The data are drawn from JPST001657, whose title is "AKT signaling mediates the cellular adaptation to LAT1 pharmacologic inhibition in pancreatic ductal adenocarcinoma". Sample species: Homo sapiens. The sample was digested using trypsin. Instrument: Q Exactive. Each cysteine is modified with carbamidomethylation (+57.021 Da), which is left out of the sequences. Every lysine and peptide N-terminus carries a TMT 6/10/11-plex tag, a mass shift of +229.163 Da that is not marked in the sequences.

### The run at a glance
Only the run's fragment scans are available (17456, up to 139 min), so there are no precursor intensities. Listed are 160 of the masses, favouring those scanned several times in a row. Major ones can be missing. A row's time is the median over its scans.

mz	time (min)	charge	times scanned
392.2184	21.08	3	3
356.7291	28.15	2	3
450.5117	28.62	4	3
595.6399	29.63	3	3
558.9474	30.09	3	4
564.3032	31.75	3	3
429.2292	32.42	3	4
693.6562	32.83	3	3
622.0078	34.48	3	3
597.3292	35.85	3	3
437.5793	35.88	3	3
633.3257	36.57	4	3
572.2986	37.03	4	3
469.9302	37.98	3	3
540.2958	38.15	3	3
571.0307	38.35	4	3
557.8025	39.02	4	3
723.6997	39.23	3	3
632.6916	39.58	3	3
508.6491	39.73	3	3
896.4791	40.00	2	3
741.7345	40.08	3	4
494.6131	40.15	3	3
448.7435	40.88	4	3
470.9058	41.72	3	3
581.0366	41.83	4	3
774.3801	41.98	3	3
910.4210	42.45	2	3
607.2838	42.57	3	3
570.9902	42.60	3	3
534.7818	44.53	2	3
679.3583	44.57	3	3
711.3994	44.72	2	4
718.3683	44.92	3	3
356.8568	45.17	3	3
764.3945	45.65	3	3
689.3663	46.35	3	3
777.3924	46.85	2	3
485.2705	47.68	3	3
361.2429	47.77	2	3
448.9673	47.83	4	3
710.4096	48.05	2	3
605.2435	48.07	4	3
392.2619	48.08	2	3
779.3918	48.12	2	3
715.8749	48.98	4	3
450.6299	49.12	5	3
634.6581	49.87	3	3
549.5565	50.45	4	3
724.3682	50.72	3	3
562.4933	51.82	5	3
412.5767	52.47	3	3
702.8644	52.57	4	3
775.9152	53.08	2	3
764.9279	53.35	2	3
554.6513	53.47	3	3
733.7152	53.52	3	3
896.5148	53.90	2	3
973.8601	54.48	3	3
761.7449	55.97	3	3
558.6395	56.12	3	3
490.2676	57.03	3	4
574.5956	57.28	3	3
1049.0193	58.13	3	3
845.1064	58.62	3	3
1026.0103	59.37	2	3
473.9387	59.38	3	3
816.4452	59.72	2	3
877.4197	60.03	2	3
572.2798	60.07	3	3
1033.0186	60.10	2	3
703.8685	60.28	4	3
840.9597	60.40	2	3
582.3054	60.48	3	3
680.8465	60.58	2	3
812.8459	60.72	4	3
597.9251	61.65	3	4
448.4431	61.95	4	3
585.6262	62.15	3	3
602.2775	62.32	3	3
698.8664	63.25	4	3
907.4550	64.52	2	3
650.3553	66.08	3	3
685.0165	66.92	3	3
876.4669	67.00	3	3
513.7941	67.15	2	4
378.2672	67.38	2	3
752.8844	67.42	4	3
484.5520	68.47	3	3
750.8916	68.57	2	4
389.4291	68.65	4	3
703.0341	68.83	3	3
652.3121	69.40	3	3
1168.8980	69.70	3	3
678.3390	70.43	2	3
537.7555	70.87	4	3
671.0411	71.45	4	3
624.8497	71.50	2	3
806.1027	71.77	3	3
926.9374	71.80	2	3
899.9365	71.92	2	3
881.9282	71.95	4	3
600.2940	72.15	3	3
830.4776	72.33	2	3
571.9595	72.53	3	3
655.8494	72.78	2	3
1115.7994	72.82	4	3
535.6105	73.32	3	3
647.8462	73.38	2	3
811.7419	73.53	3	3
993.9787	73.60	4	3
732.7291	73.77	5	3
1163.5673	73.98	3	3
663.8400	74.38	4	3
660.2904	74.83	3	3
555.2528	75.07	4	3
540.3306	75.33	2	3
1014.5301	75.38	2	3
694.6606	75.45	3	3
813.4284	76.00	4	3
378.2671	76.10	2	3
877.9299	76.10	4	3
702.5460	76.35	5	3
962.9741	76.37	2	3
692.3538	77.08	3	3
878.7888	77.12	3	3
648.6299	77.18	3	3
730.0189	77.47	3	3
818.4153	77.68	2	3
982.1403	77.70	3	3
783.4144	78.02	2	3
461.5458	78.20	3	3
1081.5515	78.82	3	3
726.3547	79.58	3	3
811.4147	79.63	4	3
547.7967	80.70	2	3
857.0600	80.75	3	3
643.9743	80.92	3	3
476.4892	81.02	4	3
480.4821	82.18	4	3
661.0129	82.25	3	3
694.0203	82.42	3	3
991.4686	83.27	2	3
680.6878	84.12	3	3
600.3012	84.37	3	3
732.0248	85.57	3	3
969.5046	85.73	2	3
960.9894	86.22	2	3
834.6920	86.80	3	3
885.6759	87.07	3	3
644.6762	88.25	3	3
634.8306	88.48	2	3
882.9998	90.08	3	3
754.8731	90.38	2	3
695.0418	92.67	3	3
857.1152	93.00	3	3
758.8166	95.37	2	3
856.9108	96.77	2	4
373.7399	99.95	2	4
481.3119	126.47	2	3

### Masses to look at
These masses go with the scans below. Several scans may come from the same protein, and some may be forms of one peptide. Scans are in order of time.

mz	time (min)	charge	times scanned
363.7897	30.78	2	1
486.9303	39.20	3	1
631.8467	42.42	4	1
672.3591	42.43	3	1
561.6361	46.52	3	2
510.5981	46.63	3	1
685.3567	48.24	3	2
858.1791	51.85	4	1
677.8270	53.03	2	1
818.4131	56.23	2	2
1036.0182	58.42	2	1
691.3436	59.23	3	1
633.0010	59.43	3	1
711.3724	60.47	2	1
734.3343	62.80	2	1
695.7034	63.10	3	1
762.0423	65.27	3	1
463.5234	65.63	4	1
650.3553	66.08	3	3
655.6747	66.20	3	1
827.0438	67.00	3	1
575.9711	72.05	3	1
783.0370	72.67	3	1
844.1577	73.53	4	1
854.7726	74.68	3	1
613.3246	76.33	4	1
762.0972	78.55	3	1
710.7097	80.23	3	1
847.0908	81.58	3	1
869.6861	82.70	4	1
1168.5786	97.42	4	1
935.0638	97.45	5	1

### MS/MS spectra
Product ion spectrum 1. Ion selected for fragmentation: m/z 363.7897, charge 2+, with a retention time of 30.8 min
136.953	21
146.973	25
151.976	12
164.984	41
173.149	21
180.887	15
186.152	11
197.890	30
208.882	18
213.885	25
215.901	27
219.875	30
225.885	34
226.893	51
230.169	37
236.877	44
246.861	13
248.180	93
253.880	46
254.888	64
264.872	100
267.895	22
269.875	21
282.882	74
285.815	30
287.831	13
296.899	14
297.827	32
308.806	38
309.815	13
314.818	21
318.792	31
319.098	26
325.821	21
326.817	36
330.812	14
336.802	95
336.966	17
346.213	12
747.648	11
Putative peptide: none found

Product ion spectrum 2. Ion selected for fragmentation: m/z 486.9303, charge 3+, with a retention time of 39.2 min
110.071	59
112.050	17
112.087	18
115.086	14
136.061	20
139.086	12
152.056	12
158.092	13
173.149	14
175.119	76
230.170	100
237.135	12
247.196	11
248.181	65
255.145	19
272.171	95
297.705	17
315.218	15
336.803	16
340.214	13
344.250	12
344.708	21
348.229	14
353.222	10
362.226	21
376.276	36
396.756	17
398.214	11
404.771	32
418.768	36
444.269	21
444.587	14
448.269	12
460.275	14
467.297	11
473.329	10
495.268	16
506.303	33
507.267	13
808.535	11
Putative peptide: RHVTLPSS[Phospho]PR
Match probability: 0.90
Lower-ranked matches: RHVTLPS[Phospho]SPR 0.10
The site of the modification is ambiguous.
Protein: E3 ubiquitin-protein ligase UBR4 (UBR4, Q5T4S7)
Annotation under the best match: imm. H (110.071) | imm. R-NH3 (112.087) | y1-NH3 (158.092) | y1 (175.119) | intact tag (230.170) | y2-NH3 (255.145) | y2 (272.171) | b4-H2O++ (353.222) | b4++ (362.226) | b5++ (418.768) | b6++ (467.297) | b2-NH3 (506.303)

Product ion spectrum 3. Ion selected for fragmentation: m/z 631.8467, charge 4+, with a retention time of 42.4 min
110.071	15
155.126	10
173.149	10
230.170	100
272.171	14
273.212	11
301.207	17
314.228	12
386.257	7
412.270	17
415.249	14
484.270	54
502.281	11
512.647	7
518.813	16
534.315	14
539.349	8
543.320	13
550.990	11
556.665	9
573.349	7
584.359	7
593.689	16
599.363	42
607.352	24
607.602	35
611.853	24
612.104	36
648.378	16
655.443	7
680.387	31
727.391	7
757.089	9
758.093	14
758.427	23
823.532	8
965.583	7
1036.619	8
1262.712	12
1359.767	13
Putative peptide: ANS[Phospho]PEKPPEAGAAHKPR
Match probability: 0.99
Protein: Leucine-rich repeat and WD repeat-containing protein 1 (LRWD1, Q9UFC0)
Annotation: imm. H (110.071) | intact tag (230.170) | y2 (272.171) | a1 (273.212) | b1 (301.207) | b2 (415.249) | b3-H3PO4 (484.270) | y8++ (518.813) | b6-H3PO4++ (534.315) | int(PEK) (584.359) | precursor-H3PO4++++ (607.352) | precursor-H3PO4++++ isotope (607.602) | y14+++ (648.378) | y11++ (680.387) | y7 (965.583) | y8 (1036.619) | y10 (1262.712) | y11 (1359.767)

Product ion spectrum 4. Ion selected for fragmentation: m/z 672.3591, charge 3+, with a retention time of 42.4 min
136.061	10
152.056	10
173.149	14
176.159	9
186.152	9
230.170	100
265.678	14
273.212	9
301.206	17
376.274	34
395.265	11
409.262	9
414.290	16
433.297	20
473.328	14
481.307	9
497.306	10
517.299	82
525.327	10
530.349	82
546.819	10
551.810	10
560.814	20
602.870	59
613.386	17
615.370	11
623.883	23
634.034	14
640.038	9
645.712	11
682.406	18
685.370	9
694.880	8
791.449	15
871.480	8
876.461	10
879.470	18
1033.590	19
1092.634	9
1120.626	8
Putative peptide: TKETDSPST[Phospho]PGK
Match probability: 0.90
Lower-ranked matches: TKETDSPS[Phospho]TPGK 0.05
The site of the modification is ambiguous.
Protein: Retinoic acid-induced protein 1 (RAI1, Q7Z5J4)
Annotation under the best match: intact tag (230.170) | y3++ (265.678) | y1 (376.274) | b3++ (409.262) | y2 (433.297) | b5++ (517.299) | y3 (530.349) | b6-H2O++ (551.810) | b6++ (560.814) | y4-H3PO4 (613.386) | b5 (1033.590) | a6 (1092.634) | b6 (1120.626)

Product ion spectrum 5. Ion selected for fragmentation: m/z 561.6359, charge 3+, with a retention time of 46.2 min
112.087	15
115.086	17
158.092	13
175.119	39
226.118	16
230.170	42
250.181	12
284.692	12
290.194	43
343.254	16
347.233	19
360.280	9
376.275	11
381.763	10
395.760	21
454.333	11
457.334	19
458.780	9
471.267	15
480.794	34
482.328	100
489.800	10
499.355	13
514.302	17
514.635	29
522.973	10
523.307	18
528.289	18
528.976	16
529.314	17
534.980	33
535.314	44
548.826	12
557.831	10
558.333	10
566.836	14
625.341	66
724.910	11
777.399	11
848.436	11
Putative peptide: LRPPPTS[Phospho]PGPQAR
Match probability: 0.90
Lower-ranked matches: LRPPPT[Phospho]SPGPQAR 0.05
The site of the modification is ambiguous.
Protein: TSC22 domain family protein 4 (TSC22D4, Q9Y3Q8)
Annotation under the best match: imm. R-NH3 (112.087) | y1-NH3 (158.092) | y1 (175.119) | int(PQ) (226.118) | intact tag (230.170) | b2++ (250.181) | b3-NH3++ (290.194) | b1 (343.254) | b4++ (347.233) | b5++ (395.760) | y4 (471.267) | b7-H3PO4++ (480.794) | b2-NH3 (482.328) | b2 (499.355) | y5 (528.289) | precursor-H3PO4+++ (528.976) | precursor-H3PO4+++ isotope (529.314) | b9-H3PO4++ (557.831) | b9-H3PO4++ isotope (558.333) | y6 (625.341)

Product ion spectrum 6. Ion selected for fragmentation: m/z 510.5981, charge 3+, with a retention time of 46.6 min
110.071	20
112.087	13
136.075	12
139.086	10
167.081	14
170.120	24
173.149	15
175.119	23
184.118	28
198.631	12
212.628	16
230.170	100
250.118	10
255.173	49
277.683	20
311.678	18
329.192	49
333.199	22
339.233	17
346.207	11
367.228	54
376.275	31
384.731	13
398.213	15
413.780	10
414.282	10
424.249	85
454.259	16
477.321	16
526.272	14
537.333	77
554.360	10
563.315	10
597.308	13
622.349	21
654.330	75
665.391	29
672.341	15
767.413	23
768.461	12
Putative peptide: HGLQLGAQS[Phospho]PGR
Match probability: 0.99
Protein: Zinc finger protein 687 (ZNF687, Q8N1G0)
Annotation: imm. H (110.071) | imm. R-NH3 (112.087) | y1 (175.119) | b1++ (184.118) | b2++ (212.628) | intact tag (230.170) | y3 (329.192) | b4++ (333.199) | a1 (339.233) | b1 (367.228) | y4-H3PO4 (398.213) | b2 (424.249) | y5-H3PO4 (526.272) | b3 (537.333) | y6-H3PO4 (597.308) | y7-H3PO4 (654.330) | b4 (665.391) | y8-H3PO4 (767.413)

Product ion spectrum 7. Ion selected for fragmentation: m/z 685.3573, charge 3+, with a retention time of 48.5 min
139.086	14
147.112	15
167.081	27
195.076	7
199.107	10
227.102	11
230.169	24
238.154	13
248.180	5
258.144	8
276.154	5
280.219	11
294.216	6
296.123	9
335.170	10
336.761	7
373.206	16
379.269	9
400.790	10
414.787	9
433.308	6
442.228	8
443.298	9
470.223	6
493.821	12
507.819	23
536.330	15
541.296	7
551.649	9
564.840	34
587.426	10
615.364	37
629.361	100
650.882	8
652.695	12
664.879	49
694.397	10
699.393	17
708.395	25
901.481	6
Putative peptide: unidentified

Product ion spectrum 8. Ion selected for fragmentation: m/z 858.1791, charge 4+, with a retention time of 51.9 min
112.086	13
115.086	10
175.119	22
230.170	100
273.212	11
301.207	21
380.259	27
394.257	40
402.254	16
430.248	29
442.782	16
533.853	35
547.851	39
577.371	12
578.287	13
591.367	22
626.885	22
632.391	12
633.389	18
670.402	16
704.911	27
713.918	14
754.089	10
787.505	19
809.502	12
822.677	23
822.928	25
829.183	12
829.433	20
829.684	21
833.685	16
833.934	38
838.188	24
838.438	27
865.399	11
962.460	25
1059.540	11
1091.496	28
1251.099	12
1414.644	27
Putative peptide: AEKPPLSASS[Phospho]PQQRPPEPETGESAGTSR
Match probability: 0.95
Protein: TSC22 domain family protein 4 (TSC22D4, Q9Y3Q8)
Annotation: imm. R-NH3 (112.086) | y1 (175.119) | intact tag (230.170) | a1 (273.212) | b1 (301.207) | b3++ (394.257) | a2 (402.254) | b2 (430.248) | b4++ (442.782) | b6++ (547.851) | y6 (578.287) | b7++ (591.367) | b8++ (626.885) | b9++ (670.402) | b10-H3PO4++ (704.911) | b3 (787.505) | precursor-H3PO4++++ (833.685) | precursor-H3PO4++++ isotope (833.934) | y9 (865.399) | y18++ (962.460) | y11 (1091.496) | y14 (1414.644)

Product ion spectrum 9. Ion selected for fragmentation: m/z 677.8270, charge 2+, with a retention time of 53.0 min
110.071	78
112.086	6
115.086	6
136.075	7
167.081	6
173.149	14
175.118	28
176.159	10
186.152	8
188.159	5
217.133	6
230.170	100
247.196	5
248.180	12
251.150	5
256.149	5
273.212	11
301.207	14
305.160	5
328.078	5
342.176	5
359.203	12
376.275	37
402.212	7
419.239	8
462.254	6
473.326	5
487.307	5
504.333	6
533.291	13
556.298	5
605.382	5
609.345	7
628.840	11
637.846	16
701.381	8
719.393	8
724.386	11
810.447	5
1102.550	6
Putative peptide: AYS[Phospho]PAHPFR
Match probability: 0.99
Protein: E3 ubiquitin-protein ligase ZNRF3 (ZNRF3, Q9ULT6)
Annotation: imm. H (110.071) | imm. R-NH3 (112.086) | imm. Y (136.075) | y1 (175.118) | intact tag (230.170) | a1 (273.212) | b1 (301.207) | y2-NH3 (305.160) | y3-NH3 (402.212) | y3 (419.239) | b3-H3PO4 (533.291) | y4 (556.298) | precursor-H3PO4++ (628.840) | b5-H3PO4 (701.381) | y6 (724.386)

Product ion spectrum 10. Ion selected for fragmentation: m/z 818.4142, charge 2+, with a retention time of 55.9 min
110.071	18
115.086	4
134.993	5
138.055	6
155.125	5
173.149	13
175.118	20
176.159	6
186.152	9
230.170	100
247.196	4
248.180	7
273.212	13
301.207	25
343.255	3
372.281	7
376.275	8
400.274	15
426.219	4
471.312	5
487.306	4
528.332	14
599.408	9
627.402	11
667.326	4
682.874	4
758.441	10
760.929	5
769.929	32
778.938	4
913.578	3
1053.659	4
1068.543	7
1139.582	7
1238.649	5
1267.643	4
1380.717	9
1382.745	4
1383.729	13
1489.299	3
Putative peptide: AVAGVMIT[Phospho]ASHNR
Match probability: 0.50
Lower-ranked matches: AVAGVMITAS[Phospho]HNR 0.50
The site of the modification is ambiguous.
Protein: Glucose 1,6-bisphosphate synthase (PGM2L1, Q6PCE3)
Annotation under the best match: imm. H (110.071) | y1 (175.118) | intact tag (230.170) | a1 (273.212) | b1 (301.207) | a2 (372.281) | b2 (400.274) | y3 (426.219) | b3 (471.312) | b4 (528.332) | a5 (599.408) | b5 (627.402) | y6-H3PO4 (667.326) | b6 (758.441)

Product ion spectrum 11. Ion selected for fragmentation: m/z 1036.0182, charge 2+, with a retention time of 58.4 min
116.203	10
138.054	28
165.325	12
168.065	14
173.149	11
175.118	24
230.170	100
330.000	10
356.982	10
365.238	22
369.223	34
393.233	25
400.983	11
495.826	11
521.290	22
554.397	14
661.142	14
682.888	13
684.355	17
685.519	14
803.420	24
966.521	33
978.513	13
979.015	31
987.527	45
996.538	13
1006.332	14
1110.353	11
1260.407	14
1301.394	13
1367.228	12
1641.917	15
Putative peptide: YQYGGLNSGRPVT[Phospho]PPR
Match probability: 0.75
Lower-ranked matches: YQYGGLNS[Phospho]GRPVTPPR 0.15
The site of the modification is ambiguous.
Protein: Serine/threonine-protein phosphatase PP1-beta catalytic subunit (PPP1CB, P62140)
Annotation under the best match: y1 (175.118) | intact tag (230.170) | a1 (365.238) | y3 (369.223) | b1 (393.233) | b2 (521.290) | b3 (684.355)

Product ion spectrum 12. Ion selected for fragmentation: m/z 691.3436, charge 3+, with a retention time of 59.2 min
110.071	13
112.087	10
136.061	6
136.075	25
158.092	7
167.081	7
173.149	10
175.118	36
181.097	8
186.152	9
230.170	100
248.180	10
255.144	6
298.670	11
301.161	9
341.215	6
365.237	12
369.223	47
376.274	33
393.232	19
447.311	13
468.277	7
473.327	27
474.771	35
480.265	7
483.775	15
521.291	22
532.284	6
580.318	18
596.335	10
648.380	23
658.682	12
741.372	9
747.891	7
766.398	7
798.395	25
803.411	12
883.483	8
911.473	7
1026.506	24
Putative peptide: YQYGGLN[Deamidated]S[Phospho]GRPVTPPR
Match probability: 0.85
Lower-ranked matches: other 0.15
Protein: Serine/threonine-protein phosphatase PP1-beta catalytic subunit (PPP1CB, P62140)
Annotation: imm. R-NH3 (112.087) | imm. Y (136.075) | y1-NH3 (158.092) | y1 (175.118) | intact tag (230.170) | y2-NH3 (255.144) | a1 (365.237) | y3 (369.223) | b1 (393.232) | y9-H3PO4++ (474.771) | b2 (521.291) | y10-H3PO4++ (532.284) | y6-H2O (648.380) | precursor-H3PO4+++ (658.682) | b4 (741.372) | b5 (798.395) | b13-H3PO4++ (803.411) | a6 (883.483) | b6 (911.473) | b7 (1026.506)

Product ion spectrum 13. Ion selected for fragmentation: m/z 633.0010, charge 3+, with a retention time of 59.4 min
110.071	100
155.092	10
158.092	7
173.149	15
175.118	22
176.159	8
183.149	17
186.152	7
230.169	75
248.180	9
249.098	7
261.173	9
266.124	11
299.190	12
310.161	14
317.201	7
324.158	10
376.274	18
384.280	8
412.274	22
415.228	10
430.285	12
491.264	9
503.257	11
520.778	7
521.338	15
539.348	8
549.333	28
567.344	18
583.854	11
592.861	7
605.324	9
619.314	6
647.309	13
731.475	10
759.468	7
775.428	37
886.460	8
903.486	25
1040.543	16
Putative peptide: S[Phospho]LHPIHQGITELSR
Match probability: 0.99
Protein: Kinetochore-associated protein DSN1 homolog (DSN1, Q9H410)
Annotation: imm. H (110.071) | y1-NH3 (158.092) | y1 (175.118) | intact tag (230.169) | int(HQ) (266.124) | b3++ (324.158) | b2-H3PO4 (412.274) | y9++ (520.778) | b3-H3PO4 (549.333) | y5 (605.324) | a3 (619.314) | b3 (647.309) | b5-H3PO4 (759.468) | y7 (775.428) | y8-NH3 (886.460) | y8 (903.486) | y9 (1040.543)

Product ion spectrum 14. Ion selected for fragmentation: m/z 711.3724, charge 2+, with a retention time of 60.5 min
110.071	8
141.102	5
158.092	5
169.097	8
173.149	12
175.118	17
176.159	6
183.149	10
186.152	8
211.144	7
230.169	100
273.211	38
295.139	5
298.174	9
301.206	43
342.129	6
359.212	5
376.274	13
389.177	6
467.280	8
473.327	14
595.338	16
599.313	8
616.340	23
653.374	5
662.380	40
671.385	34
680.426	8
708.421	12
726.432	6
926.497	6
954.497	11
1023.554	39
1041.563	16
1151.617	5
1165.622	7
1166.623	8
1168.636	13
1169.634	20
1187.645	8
Putative peptide: APS[Phospho]QLPLSGSR
Match probability: 0.99
Protein: Kinesin-like protein KIFC1 (KIFC1, Q9BW19)
Annotation: y1-NH3 (158.092) | y1 (175.118) | int(LP-CO) (183.149) | int(LP) (211.144) | intact tag (230.169) | a1 (273.211) | int(PLS) (298.174) | b1 (301.206) | y4-NH3 (389.177) | b3-H3PO4 (467.280) | b4-H3PO4 (595.338) | y6-NH3 (599.313) | y6 (616.340) | precursor-H3PO4++ (662.380) | b5-H3PO4 (708.421) | y9-H3PO4 (926.497) | y10-H3PO4 (1023.554)

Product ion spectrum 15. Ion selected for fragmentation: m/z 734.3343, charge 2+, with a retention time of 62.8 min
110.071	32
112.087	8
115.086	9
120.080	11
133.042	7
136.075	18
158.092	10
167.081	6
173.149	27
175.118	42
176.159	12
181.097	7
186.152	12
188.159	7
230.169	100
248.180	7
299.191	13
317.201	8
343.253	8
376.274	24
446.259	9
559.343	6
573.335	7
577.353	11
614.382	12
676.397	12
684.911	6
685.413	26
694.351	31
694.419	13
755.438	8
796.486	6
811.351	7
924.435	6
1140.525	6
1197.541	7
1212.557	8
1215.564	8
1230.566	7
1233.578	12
Putative peptide: S[Phospho]FLYCNQAR
Match probability: 0.90
Protein: Retinoic acid-induced protein 1 (RAI1, Q7Z5J4)
Annotation: imm. R-NH3 (112.087) | imm. F (120.080) | imm. C(cam) (133.042) | imm. Y (136.075) | y1-NH3 (158.092) | y1 (175.118) | intact tag (230.169) | b2-H3PO4 (446.259) | b3-H3PO4 (559.343) | y6 (811.351) | y7 (924.435)

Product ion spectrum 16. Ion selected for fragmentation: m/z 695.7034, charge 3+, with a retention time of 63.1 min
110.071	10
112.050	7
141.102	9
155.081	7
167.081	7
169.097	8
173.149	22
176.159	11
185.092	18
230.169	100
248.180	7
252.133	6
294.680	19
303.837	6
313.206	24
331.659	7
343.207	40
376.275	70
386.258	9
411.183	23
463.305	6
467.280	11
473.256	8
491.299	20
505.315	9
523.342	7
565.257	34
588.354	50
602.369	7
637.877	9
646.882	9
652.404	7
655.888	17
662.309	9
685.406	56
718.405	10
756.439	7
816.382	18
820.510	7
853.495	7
Putative peptide: T[Phospho]PGPPGLTTTPAPPDK
Match probability: 0.99
Protein: Retinoic acid-induced protein 1 (RAI1, Q7Z5J4)
Annotation: int(PA-CO) (141.102) | int(PG) (155.081) | int(PA) (169.097) | intact tag (230.169) | int(PGP) (252.133) | y3++ (294.680) | y4++ (343.207) | y1 (376.275) | b1 (411.183) | b3-H3PO4 (467.280) | y2 (491.299) | b3 (565.257) | y3 (588.354) | b4 (662.309) | y4 (685.406) | b6-H3PO4 (718.405) | y5 (756.439) | b6 (816.382) | y6 (853.495)

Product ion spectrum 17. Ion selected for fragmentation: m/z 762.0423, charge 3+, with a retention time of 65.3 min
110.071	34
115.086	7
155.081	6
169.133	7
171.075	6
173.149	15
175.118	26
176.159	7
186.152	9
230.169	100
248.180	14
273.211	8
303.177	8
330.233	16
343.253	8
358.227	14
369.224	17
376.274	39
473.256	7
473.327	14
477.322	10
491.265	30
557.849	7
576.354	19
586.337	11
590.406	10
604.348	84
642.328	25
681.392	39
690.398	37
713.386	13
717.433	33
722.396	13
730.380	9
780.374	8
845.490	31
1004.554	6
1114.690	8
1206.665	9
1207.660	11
Putative peptide: SSSLIQLTSQNSS[Phospho]PNQQR
Match probability: 0.65
Lower-ranked matches: SSSLIQLTSQNS[Phospho]SPNQQR 0.10; SSSLIQLT[Phospho]SQNSSPNQQR 0.05; SSSLIQLTS[Phospho]QNSSPNQQR 0.05
The site of the modification is ambiguous.
Protein: Cleavage and polyadenylation specificity factor subunit 4 (CPSF4, O95639)
Annotation under the best match: y1 (175.118) | intact tag (230.169) | y2 (303.177) | b3-H2O (473.256) | b3 (491.265) | a4 (576.354) | b4-H2O (586.337) | b4 (604.348) | y5 (642.328) | b5 (717.433) | b6 (845.490)

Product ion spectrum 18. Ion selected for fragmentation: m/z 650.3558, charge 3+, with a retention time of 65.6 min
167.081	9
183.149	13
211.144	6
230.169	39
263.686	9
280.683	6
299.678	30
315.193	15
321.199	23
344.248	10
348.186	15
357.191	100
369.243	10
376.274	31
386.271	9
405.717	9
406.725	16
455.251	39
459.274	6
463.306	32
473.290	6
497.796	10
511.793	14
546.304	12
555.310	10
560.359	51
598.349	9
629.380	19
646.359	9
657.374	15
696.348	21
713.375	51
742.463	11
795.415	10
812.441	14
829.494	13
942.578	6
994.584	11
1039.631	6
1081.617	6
Putative peptide: RPDDVPLSLS[Phospho]PSK
Match probability: 0.99
Protein: Leucine-rich repeat and WD repeat-containing protein 1 (LRWD1, Q9UFC0)
Annotation: int(PL-CO) (183.149) | int(PL) (211.144) | intact tag (230.169) | y3++ (280.683) | b3++ (299.678) | y4-H3PO4++ (315.193) | b4-H2O++ (348.186) | b4++ (357.191) | y1 (376.274) | b1 (386.271) | b5++ (406.725) | b6++ (455.251) | y2 (463.306) | b7++ (511.793) | b8-H2O++ (546.304) | b8++ (555.310) | y3 (560.359) | b3 (598.349) | y4-H3PO4 (629.380) | b10-H3PO4++ (646.359) | b4-NH3 (696.348) | b4 (713.375) | y5-H3PO4 (742.463) | b5-NH3 (795.415) | b5 (812.441) | y6-H3PO4 (829.494) | y7-H3PO4 (942.578) | y8-H3PO4 (1039.631)

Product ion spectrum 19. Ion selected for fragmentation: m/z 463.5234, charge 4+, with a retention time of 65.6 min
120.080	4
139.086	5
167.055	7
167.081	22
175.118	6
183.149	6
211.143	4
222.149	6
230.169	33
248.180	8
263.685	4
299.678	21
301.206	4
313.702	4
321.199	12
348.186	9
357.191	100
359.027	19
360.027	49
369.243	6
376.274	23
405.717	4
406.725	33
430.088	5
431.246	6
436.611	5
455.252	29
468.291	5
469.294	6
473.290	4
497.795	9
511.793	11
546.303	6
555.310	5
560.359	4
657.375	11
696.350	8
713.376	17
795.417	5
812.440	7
Putative peptide: RPDDVPLSLS[Dehydrated]PSK
Match probability: 0.45
Lower-ranked matches: RPDDVPLS[Dehydrated]LSPSK 0.40; other 0.15
The site of the modification is ambiguous.
Protein: Leucine-rich repeat and WD repeat-containing protein 1 (LRWD1, Q9UFC0)
Annotation under the best match: int(S[Dehydrated]P-CO) (139.086) | int(S[Dehydrated]P) (167.081) | int(PL-CO) (183.149) | int(PL) (211.143) | intact tag (230.169) | b3++ (299.678) | b4-H2O++ (348.186) | b4++ (357.191) | y1 (376.274) | b5++ (406.725) | b6++ (455.252) | b7++ (511.793) | b8-H2O++ (546.303) | b8++ (555.310) | y3 (560.359) | b4-NH3 (696.350) | b4 (713.376) | b5-NH3 (795.417) | b5 (812.440)

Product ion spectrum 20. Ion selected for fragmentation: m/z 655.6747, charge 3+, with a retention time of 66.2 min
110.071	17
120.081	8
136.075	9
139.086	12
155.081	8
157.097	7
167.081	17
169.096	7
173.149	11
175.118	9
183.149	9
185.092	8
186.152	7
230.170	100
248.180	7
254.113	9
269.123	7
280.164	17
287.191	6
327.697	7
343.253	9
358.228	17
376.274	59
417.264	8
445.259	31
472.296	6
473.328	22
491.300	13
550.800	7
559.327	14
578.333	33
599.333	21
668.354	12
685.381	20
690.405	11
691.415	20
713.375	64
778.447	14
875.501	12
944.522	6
Putative peptide: GASPGNPLS[Phospho]PSLSDK
Match probability: 0.99
Protein: Retinoic acid-induced protein 1 (RAI1, Q7Z5J4)
Annotation: int(PG) (155.081) | int(SP-CO) (157.097) | int(SP-H2O) (167.081) | int(SP) (185.092) | intact tag (230.170) | int(PGN) (269.123) | b1 (287.191) | b2 (358.228) | y1 (376.274) | a3 (417.264) | b3 (445.259) | y2 (491.300) | y3 (578.333) | b5 (599.333) | a6 (685.381) | y4 (691.415) | b6 (713.375) | y5 (778.447) | y6 (875.501) | y7-H3PO4 (944.522)

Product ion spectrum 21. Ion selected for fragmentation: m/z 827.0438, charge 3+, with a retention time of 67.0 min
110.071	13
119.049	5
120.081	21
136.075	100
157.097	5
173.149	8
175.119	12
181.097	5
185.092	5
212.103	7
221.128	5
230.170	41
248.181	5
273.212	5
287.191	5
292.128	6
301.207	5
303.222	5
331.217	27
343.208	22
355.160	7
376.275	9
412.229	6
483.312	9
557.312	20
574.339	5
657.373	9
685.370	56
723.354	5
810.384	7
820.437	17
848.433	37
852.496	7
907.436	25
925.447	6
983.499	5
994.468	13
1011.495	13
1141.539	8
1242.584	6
Putative peptide: TPEQYYQTFSPSSSHS[Phospho]PAR
Match probability: 0.95
Protein: Retinoic acid-induced protein 1 (RAI1, Q7Z5J4)
Annotation: imm. H (110.071) | imm. F (120.081) | imm. Y (136.075) | int(SP-CO) (157.097) | y1 (175.119) | int(SP) (185.092) | intact tag (230.170) | int(QY) (292.128) | a1 (303.222) | b1 (331.217) | y3 (343.208) | int(PEQ) (355.160) | y4-H3PO4 (412.229) | b3 (557.312) | a4 (657.373) | b4 (685.370) | y7-H3PO4 (723.354) | y8-H3PO4 (810.384) | a5 (820.437) | b5 (848.433) | y9-H3PO4 (907.436) | a6 (983.499) | b6-NH3 (994.468) | b6 (1011.495) | y11-H3PO4 (1141.539) | y12-H3PO4 (1242.584)

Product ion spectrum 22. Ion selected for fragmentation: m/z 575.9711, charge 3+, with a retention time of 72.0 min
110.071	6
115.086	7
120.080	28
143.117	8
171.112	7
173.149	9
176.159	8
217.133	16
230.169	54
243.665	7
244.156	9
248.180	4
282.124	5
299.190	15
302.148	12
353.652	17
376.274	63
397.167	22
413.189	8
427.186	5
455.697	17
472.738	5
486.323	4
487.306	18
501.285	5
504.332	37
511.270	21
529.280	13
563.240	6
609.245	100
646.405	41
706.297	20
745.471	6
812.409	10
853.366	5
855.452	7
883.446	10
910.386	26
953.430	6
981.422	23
Putative peptide: S[Phospho]PDPFGAVAAQK
Match probability: 0.99
Protein: TSC22 domain family protein 4 (TSC22D4, Q9Y3Q8)
Annotation: imm. F (120.080) | int(AV-CO) (143.117) | int(AV) (171.112) | intact tag (230.169) | y2-NH3++ (244.156) | int(PFG) (302.148) | y1 (376.274) | b1 (397.167) | y2-H2O (486.323) | y2-NH3 (487.306) | y2 (504.332) | b3-H3PO4 (511.270) | b3 (609.245) | y4 (646.405) | b4 (706.297) | y5 (745.471) | b6-H3PO4 (812.409) | b5 (853.366) | b7-H3PO4 (883.446) | b6 (910.386) | a7 (953.430) | b7 (981.422)

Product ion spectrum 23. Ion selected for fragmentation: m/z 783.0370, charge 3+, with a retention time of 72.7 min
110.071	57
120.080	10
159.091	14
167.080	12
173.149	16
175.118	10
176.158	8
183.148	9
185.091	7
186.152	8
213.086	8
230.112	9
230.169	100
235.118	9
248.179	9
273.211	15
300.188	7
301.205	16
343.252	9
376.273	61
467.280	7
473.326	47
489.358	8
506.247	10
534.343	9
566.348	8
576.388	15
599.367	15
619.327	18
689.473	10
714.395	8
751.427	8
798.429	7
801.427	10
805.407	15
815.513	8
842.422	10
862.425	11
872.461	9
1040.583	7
Putative peptide: unassigned

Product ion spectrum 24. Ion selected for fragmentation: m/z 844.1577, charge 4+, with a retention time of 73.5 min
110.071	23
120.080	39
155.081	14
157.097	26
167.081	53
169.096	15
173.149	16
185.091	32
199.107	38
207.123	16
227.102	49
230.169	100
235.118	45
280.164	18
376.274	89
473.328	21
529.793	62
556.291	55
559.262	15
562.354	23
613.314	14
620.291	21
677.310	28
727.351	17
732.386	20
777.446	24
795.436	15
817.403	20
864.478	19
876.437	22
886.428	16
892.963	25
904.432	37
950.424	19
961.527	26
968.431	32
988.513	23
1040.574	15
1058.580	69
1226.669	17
Putative peptide: M[Oxidation]QN[Deamidated]GFGS[Phospho]PEPSLPGTPHSPAPPSGGTWK
Match probability: 0.85
Lower-ranked matches: other 0.15
Protein: Zinc finger protein 687 (ZNF687, Q8N1G0)
Annotation: imm. H (110.071) | imm. F (120.080) | int(PG) (155.081) | int(PS-CO) (157.097) | int(PS-H2O) (167.081) | int(PA) (169.096) | int(PS) (185.091) | int(TP) (199.107) | int(PH-CO) (207.123) | int(PE) (227.102) | intact tag (230.169) | int(PH) (235.118) | y1 (376.274) | y8++ (529.793) | b3-CH4SO (556.291) | y2 (562.354) | b4-CH4SO (613.314) | b3 (620.291) | b4 (677.310) | y5 (777.446) | b6-CH4SO (817.403) | y6 (864.478) | y16-H2O++ (892.963) | b7-H3PO4 (950.424) | y7 (961.527) | y8-H2O (1040.574) | y8 (1058.580) | y10 (1226.669)

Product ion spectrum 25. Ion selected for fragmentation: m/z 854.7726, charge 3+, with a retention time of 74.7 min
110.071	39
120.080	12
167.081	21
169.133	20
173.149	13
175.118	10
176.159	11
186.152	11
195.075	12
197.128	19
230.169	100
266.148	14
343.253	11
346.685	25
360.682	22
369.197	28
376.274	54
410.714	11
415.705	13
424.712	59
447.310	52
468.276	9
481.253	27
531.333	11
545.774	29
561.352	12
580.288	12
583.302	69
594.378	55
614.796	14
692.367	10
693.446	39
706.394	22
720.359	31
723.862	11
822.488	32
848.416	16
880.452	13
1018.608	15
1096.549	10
Putative peptide: THDHQLES[Phospho]SLSPVEVFAK
Match probability: 0.60
Lower-ranked matches: THDHQLESSLS[Phospho]PVEVFAK 0.30; THDHQLESS[Phospho]LSPVEVFAK 0.05
The site of the modification is ambiguous.
Protein: Kinetochore-associated protein DSN1 homolog (DSN1, Q9H410)
Annotation under the best match: imm. H (110.071) | imm. F (120.080) | int(PV-CO) (169.133) | int(PV) (197.128) | intact tag (230.169) | b4++ (360.682) | y1 (376.274) | b5-H2O++ (415.705) | b5++ (424.712) | y2 (447.310) | b2 (468.276) | b6++ (481.253) | b7++ (545.774) | b8-H3PO4++ (580.288) | b3 (583.302) | y3 (594.378) | a4 (692.367) | y4 (693.446) | b4 (720.359) | b11-H3PO4++ (723.862) | y5 (822.488) | b5 (848.416) | y7 (1018.608)

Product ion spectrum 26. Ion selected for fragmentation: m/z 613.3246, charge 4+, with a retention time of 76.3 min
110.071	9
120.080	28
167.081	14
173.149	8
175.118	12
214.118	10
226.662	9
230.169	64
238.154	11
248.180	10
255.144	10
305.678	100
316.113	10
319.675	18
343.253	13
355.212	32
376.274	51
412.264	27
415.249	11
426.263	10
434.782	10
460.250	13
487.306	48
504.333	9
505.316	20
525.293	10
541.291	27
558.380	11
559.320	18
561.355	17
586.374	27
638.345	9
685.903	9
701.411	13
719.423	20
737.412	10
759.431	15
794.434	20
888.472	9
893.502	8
Putative peptide: GAGGS[Phospho]PVGVEEGLVNVGTGQK
Match probability: 0.99
Protein: Retinoic acid-induced protein 1 (RAI1, Q7Z5J4)
Annotation: intact tag (230.169) | int(EEG) (316.113) | y1 (376.274) | b3 (415.249) | y2-NH3 (487.306) | y2 (504.333) | b5-H3PO4 (541.291) | y3 (561.355) | b6-H3PO4 (638.345) | y5-H2O (701.411) | y5 (719.423) | b7-H3PO4 (737.412) | b8-H3PO4 (794.434) | b9-H3PO4 (893.502)

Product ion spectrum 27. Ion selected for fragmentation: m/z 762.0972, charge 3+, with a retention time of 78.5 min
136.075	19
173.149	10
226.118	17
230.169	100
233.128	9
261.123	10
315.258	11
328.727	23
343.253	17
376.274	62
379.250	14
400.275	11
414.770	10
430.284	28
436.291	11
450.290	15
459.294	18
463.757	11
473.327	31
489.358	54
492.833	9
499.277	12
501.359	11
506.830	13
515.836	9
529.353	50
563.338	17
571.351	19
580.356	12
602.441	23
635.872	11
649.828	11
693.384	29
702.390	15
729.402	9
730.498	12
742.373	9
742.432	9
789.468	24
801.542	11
Putative peptide: KS[Phospho]TAALEEDAQILK
Match probability: 0.90
Lower-ranked matches: KST[Phospho]AALEEDAQILK 0.05
The site of the modification is ambiguous.
Protein: Rho guanine nucleotide exchange factor 7 (ARHGEF7, Q14155) (or a close relative)
Annotation under the best match: intact tag (230.169) | b2-H3PO4++ (328.727) | y1 (376.274) | b3-H3PO4++ (379.250) | b4-H3PO4++ (414.770) | b5-H3PO4++ (450.290) | b4++ (463.757) | y2 (489.358) | b5++ (499.277) | b6-H3PO4++ (506.830) | b7-H3PO4++ (571.351) | y3 (602.441) | b8-H3PO4++ (635.872) | b9-H3PO4++ (693.384) | y4 (730.498) | b9++ (742.373) | y5 (801.542)

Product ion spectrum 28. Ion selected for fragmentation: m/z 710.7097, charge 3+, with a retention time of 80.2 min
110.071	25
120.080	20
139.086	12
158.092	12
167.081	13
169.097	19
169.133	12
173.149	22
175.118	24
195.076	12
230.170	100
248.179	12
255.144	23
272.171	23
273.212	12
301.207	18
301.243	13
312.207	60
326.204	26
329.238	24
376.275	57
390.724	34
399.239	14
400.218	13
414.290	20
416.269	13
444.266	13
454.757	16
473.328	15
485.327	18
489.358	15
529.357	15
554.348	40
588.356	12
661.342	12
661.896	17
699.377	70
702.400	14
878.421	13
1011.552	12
Putative peptide: ALAS[Phospho]PEQLAQLPSSGVPR
Match probability: 0.99
Protein: TSC22 domain family protein 4 (TSC22D4, Q9Y3Q8)
Annotation: y1-NH3 (158.092) | y1 (175.118) | intact tag (230.170) | y2-NH3 (255.144) | y2 (272.171) | a1 (273.212) | b1 (301.207) | b2 (414.290) | b3 (485.327) | b4-H3PO4 (554.348) | y7 (699.377) | b6 (878.421) | y10 (1011.552)

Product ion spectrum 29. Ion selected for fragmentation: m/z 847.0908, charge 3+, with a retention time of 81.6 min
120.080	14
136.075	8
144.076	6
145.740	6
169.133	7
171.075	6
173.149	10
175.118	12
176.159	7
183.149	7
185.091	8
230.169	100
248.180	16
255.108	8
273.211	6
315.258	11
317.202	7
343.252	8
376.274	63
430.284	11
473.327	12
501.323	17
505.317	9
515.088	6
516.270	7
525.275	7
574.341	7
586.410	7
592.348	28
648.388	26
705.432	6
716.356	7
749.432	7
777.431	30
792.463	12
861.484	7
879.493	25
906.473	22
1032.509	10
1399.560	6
Putative peptide: SLAFEEGS[Phospho]QSTTISSLSEK
Match probability: 0.45
Lower-ranked matches: SLAFEEGSQS[Phospho]TTISSLSEK 0.20; SLAFEEGSQST[Phospho]TISSLSEK 0.15; SLAFEEGSQSTT[Phospho]ISSLSEK 0.10
The site of the modification is ambiguous.
Protein: Serine-protein kinase ATM (ATM, Q13315)
Annotation under the best match: imm. F (120.080) | intact tag (230.169) | b1 (317.202) | y1 (376.274) | b2 (430.284) | a3 (473.327) | b3 (501.323) | y2 (505.317) | y3-H2O (574.341) | y3 (592.348) | b4 (648.388) | y4 (705.432) | a5 (749.432) | b5 (777.431) | y5 (792.463) | y6-H2O (861.484) | y6 (879.493) | b6 (906.473) | b8-H3PO4 (1032.509)

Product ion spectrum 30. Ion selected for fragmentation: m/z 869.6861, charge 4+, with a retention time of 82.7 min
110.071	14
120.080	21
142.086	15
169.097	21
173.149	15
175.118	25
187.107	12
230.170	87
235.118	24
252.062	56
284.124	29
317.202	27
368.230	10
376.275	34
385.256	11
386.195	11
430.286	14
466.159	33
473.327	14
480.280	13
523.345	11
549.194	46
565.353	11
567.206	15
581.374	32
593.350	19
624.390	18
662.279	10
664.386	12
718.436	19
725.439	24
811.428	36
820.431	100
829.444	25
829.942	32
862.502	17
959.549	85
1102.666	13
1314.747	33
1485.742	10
Putative peptide: SSS[Phospho]SQTLTQFDSNIAPADPDTAIVHPVPIR isolated at M+2
Match probability: 0.15
Lower-ranked matches: SS[Phospho]SSQTLTQFDSNIAPADPDTAIVHPVPIR isolated at M+2 0.15; SSSS[Phospho]QTLTQFDSNIAPADPDTAIVHPVPIR isolated at M+2 0.10; SSSSQT[Phospho]LTQFDSNIAPADPDTAIVHPVPIR isolated at M+2 0.05; other 0.55
The site of the modification is ambiguous.
Protein: RalBP1-associated Eps domain-containing protein 1 (REPS1, Q96D71), if the peptide is right
Annotation under the best match: imm. H (110.071) | imm. F (120.080) | y1 (175.118) | intact tag (230.170) | b1 (317.202) | y10+++ (368.230) | y3 (385.256) | y5 (581.374) | y6 (718.436) | y10 (1102.666) | y12 (1314.747)

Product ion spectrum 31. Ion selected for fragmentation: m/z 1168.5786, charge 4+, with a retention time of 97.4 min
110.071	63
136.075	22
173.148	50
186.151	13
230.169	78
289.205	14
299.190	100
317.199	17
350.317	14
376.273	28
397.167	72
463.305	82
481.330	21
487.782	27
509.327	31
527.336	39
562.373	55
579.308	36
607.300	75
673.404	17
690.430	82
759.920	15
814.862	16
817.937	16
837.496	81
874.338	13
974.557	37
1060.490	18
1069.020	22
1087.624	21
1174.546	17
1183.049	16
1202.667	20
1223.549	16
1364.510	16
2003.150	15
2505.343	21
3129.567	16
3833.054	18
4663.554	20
Putative peptide: S[Phospho]PLPPEEEAKDEEEDQTLVNLDTYTSDLHFQVSK
Match probability: 0.90
Protein: Heterogeneous nuclear ribonucleoprotein U-like protein 2 (HNRNPUL2, Q1KMD3)
Annotation: imm. H (110.071) | imm. Y (136.075) | intact tag (230.169) | y1 (376.273) | b1 (397.167) | y2 (463.305) | y6++ (487.782) | b3-H3PO4 (509.327) | y3 (562.373) | a3 (579.308) | b3 (607.300) | y4-NH3 (673.404) | y4 (690.430) | b10-H3PO4++ (759.920) | y5 (837.496) | y6 (974.557) | y8 (1202.667) | b17-NH3++ (1223.549)

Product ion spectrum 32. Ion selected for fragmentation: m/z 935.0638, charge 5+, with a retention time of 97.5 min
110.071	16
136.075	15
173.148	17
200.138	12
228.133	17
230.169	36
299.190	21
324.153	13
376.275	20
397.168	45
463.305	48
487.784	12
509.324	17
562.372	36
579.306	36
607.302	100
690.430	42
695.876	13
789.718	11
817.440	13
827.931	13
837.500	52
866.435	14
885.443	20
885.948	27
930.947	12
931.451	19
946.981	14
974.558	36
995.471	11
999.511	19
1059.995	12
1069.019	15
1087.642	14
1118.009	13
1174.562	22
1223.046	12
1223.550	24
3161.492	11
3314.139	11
Same neutral mass as scan 31, in a different charge state and at about the same time. Shared peaks include scan 31's b3, y1, y2, y3, y4, y5, y6 and y6++.
Putative peptide: S[Phospho]PLPPEEEAKDEEEDQTLVNLDTYTSDLHFQVSK
Match probability: 0.90
Protein: Heterogeneous nuclear ribonucleoprotein U-like protein 2 (HNRNPUL2, Q1KMD3)
Annotation: imm. H (110.071) | imm. Y (136.075) | int(NL-CO) (200.138) | int(NL) (228.133) | intact tag (230.169) | int(PPE) (324.153) | y1 (376.275) | b1 (397.168) | y2 (463.305) | y6++ (487.784) | b3-H3PO4 (509.324) | y3 (562.372) | a3 (579.306) | b3 (607.302) | y4 (690.430) | y10++ (695.876) | b11-H3PO4++ (817.440) | y12++ (827.931) | y5 (837.500) | b11++ (866.435) | y13++ (885.443) | y13++ isotope (885.948) | b12++ (930.947) | precursor-H2O^5 (931.451) | y6 (974.558) | b13++ (995.471) | b14++ (1059.995) | y7 (1087.642) | b17-H2O++ (1223.046) | b17-NH3++ (1223.550)

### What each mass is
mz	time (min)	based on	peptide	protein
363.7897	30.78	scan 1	unassigned	-
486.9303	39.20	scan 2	RHVTLPSS[Phospho]PR (site uncertain)	UBR4
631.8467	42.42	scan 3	ANS[Phospho]PEKPPEAGAAHKPR	LRWD1
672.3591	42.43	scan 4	TKETDSPST[Phospho]PGK (site uncertain)	RAI1
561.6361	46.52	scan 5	LRPPPTS[Phospho]PGPQAR (site uncertain)	TSC22D4
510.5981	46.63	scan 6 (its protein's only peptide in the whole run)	HGLQLGAQS[Phospho]PGR	ZNF687 (rests on one peptide)
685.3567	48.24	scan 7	unassigned	-
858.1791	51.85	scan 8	AEKPPLSASS[Phospho]PQQRPPEPETGESAGTSR	TSC22D4
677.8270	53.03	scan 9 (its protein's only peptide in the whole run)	AYS[Phospho]PAHPFR	ZNRF3 (rests on one peptide)
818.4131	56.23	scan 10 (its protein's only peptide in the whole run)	AVAGVMIT[Phospho]ASHNR (site uncertain)	PGM2L1 (rests on one peptide)
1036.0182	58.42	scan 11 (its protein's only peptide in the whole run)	YQYGGLNSGRPVT[Phospho]PPR (site uncertain)	PPP1CB (rests on one peptide)
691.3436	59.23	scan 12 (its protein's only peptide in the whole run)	YQYGGLN[Deamidated]S[Phospho]GRPVTPPR	PPP1CB (rests on one peptide)
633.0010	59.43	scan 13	S[Phospho]LHPIHQGITELSR	DSN1
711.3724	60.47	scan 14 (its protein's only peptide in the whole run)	APS[Phospho]QLPLSGSR	KIFC1 (rests on one peptide)
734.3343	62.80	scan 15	S[Phospho]FLYCNQAR	RAI1
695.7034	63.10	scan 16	T[Phospho]PGPPGLTTTPAPPDK	RAI1
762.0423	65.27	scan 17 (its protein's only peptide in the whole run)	SSSLIQLTSQNSS[Phospho]PNQQR (site uncertain)	CPSF4 (rests on one peptide)
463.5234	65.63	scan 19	RPDDVPLSLS[Dehydrated]PSK (site uncertain)	LRWD1
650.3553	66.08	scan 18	RPDDVPLSLS[Phospho]PSK	LRWD1
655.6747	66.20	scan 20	GASPGNPLS[Phospho]PSLSDK	RAI1
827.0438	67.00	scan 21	TPEQYYQTFSPSSSHS[Phospho]PAR	RAI1
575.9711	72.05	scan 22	S[Phospho]PDPFGAVAAQK	TSC22D4
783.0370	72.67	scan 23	unassigned	-
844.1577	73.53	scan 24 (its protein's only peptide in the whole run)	M[Oxidation]QN[Deamidated]GFGS[Phospho]PEPSLPGTPHSPAPPSGGTWK	ZNF687 (rests on one peptide)
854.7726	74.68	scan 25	THDHQLES[Phospho]SLSPVEVFAK (site uncertain)	DSN1
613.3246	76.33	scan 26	GAGGS[Phospho]PVGVEEGLVNVGTGQK	RAI1
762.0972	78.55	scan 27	KS[Phospho]TAALEEDAQILK (site uncertain)	ARHGEF7 (or a close relative)
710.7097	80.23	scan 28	ALAS[Phospho]PEQLAQLPSSGVPR	TSC22D4
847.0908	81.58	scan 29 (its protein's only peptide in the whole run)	SLAFEEGS[Phospho]QSTTISSLSEK (site uncertain)	ATM (rests on one peptide)
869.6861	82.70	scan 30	SSS[Phospho]SQTLTQFDSNIAPADPDTAIVHPVPIR isolated at M+2 (only a guess)	REPS1, if the peptide is right
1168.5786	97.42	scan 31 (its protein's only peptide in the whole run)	S[Phospho]PLPPEEEAKDEEEDQTLVNLDTYTSDLHFQVSK	HNRNPUL2 (rests on one peptide)
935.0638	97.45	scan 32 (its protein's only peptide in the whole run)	S[Phospho]PLPPEEEAKDEEEDQTLVNLDTYTSDLHFQVSK	HNRNPUL2 (rests on one peptide)

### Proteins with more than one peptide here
- Scans 3, 18 and 19: 2 peptides of Leucine-rich repeat and WD repeat-containing protein 1 (LRWD1, Q9UFC0). These scans cover residues 210-226 and 234-246 of its 647 residues.
- Scans 4, 15, 16, 20, 21 and 26: 6 peptides of Retinoic acid-induced protein 1 (RAI1, Q7Z5J4). These scans cover residues 330-348, 528-536, 1068-1083, 1128-1139, 1350-1364 and 1370-1390 of its 1906 residues.
- Scans 5, 8, 22 and 28: 4 peptides of TSC22 domain family protein 4 (TSC22D4, Q9Y3Q8). These scans cover residues 152-164, 181-208, 279-290 and 367-384 of its 395 residues.
- Scans 6 and 24: 2 peptides of Zinc finger protein 687 (ZNF687, Q8N1G0). These scans cover residues 123-150 and 1049-1060 of its 1237 residues.
- Scans 13 and 25: 2 peptides of Kinetochore-associated protein DSN1 homolog (DSN1, Q9H410). These scans cover residues 20-37 and 109-122 of its 356 residues.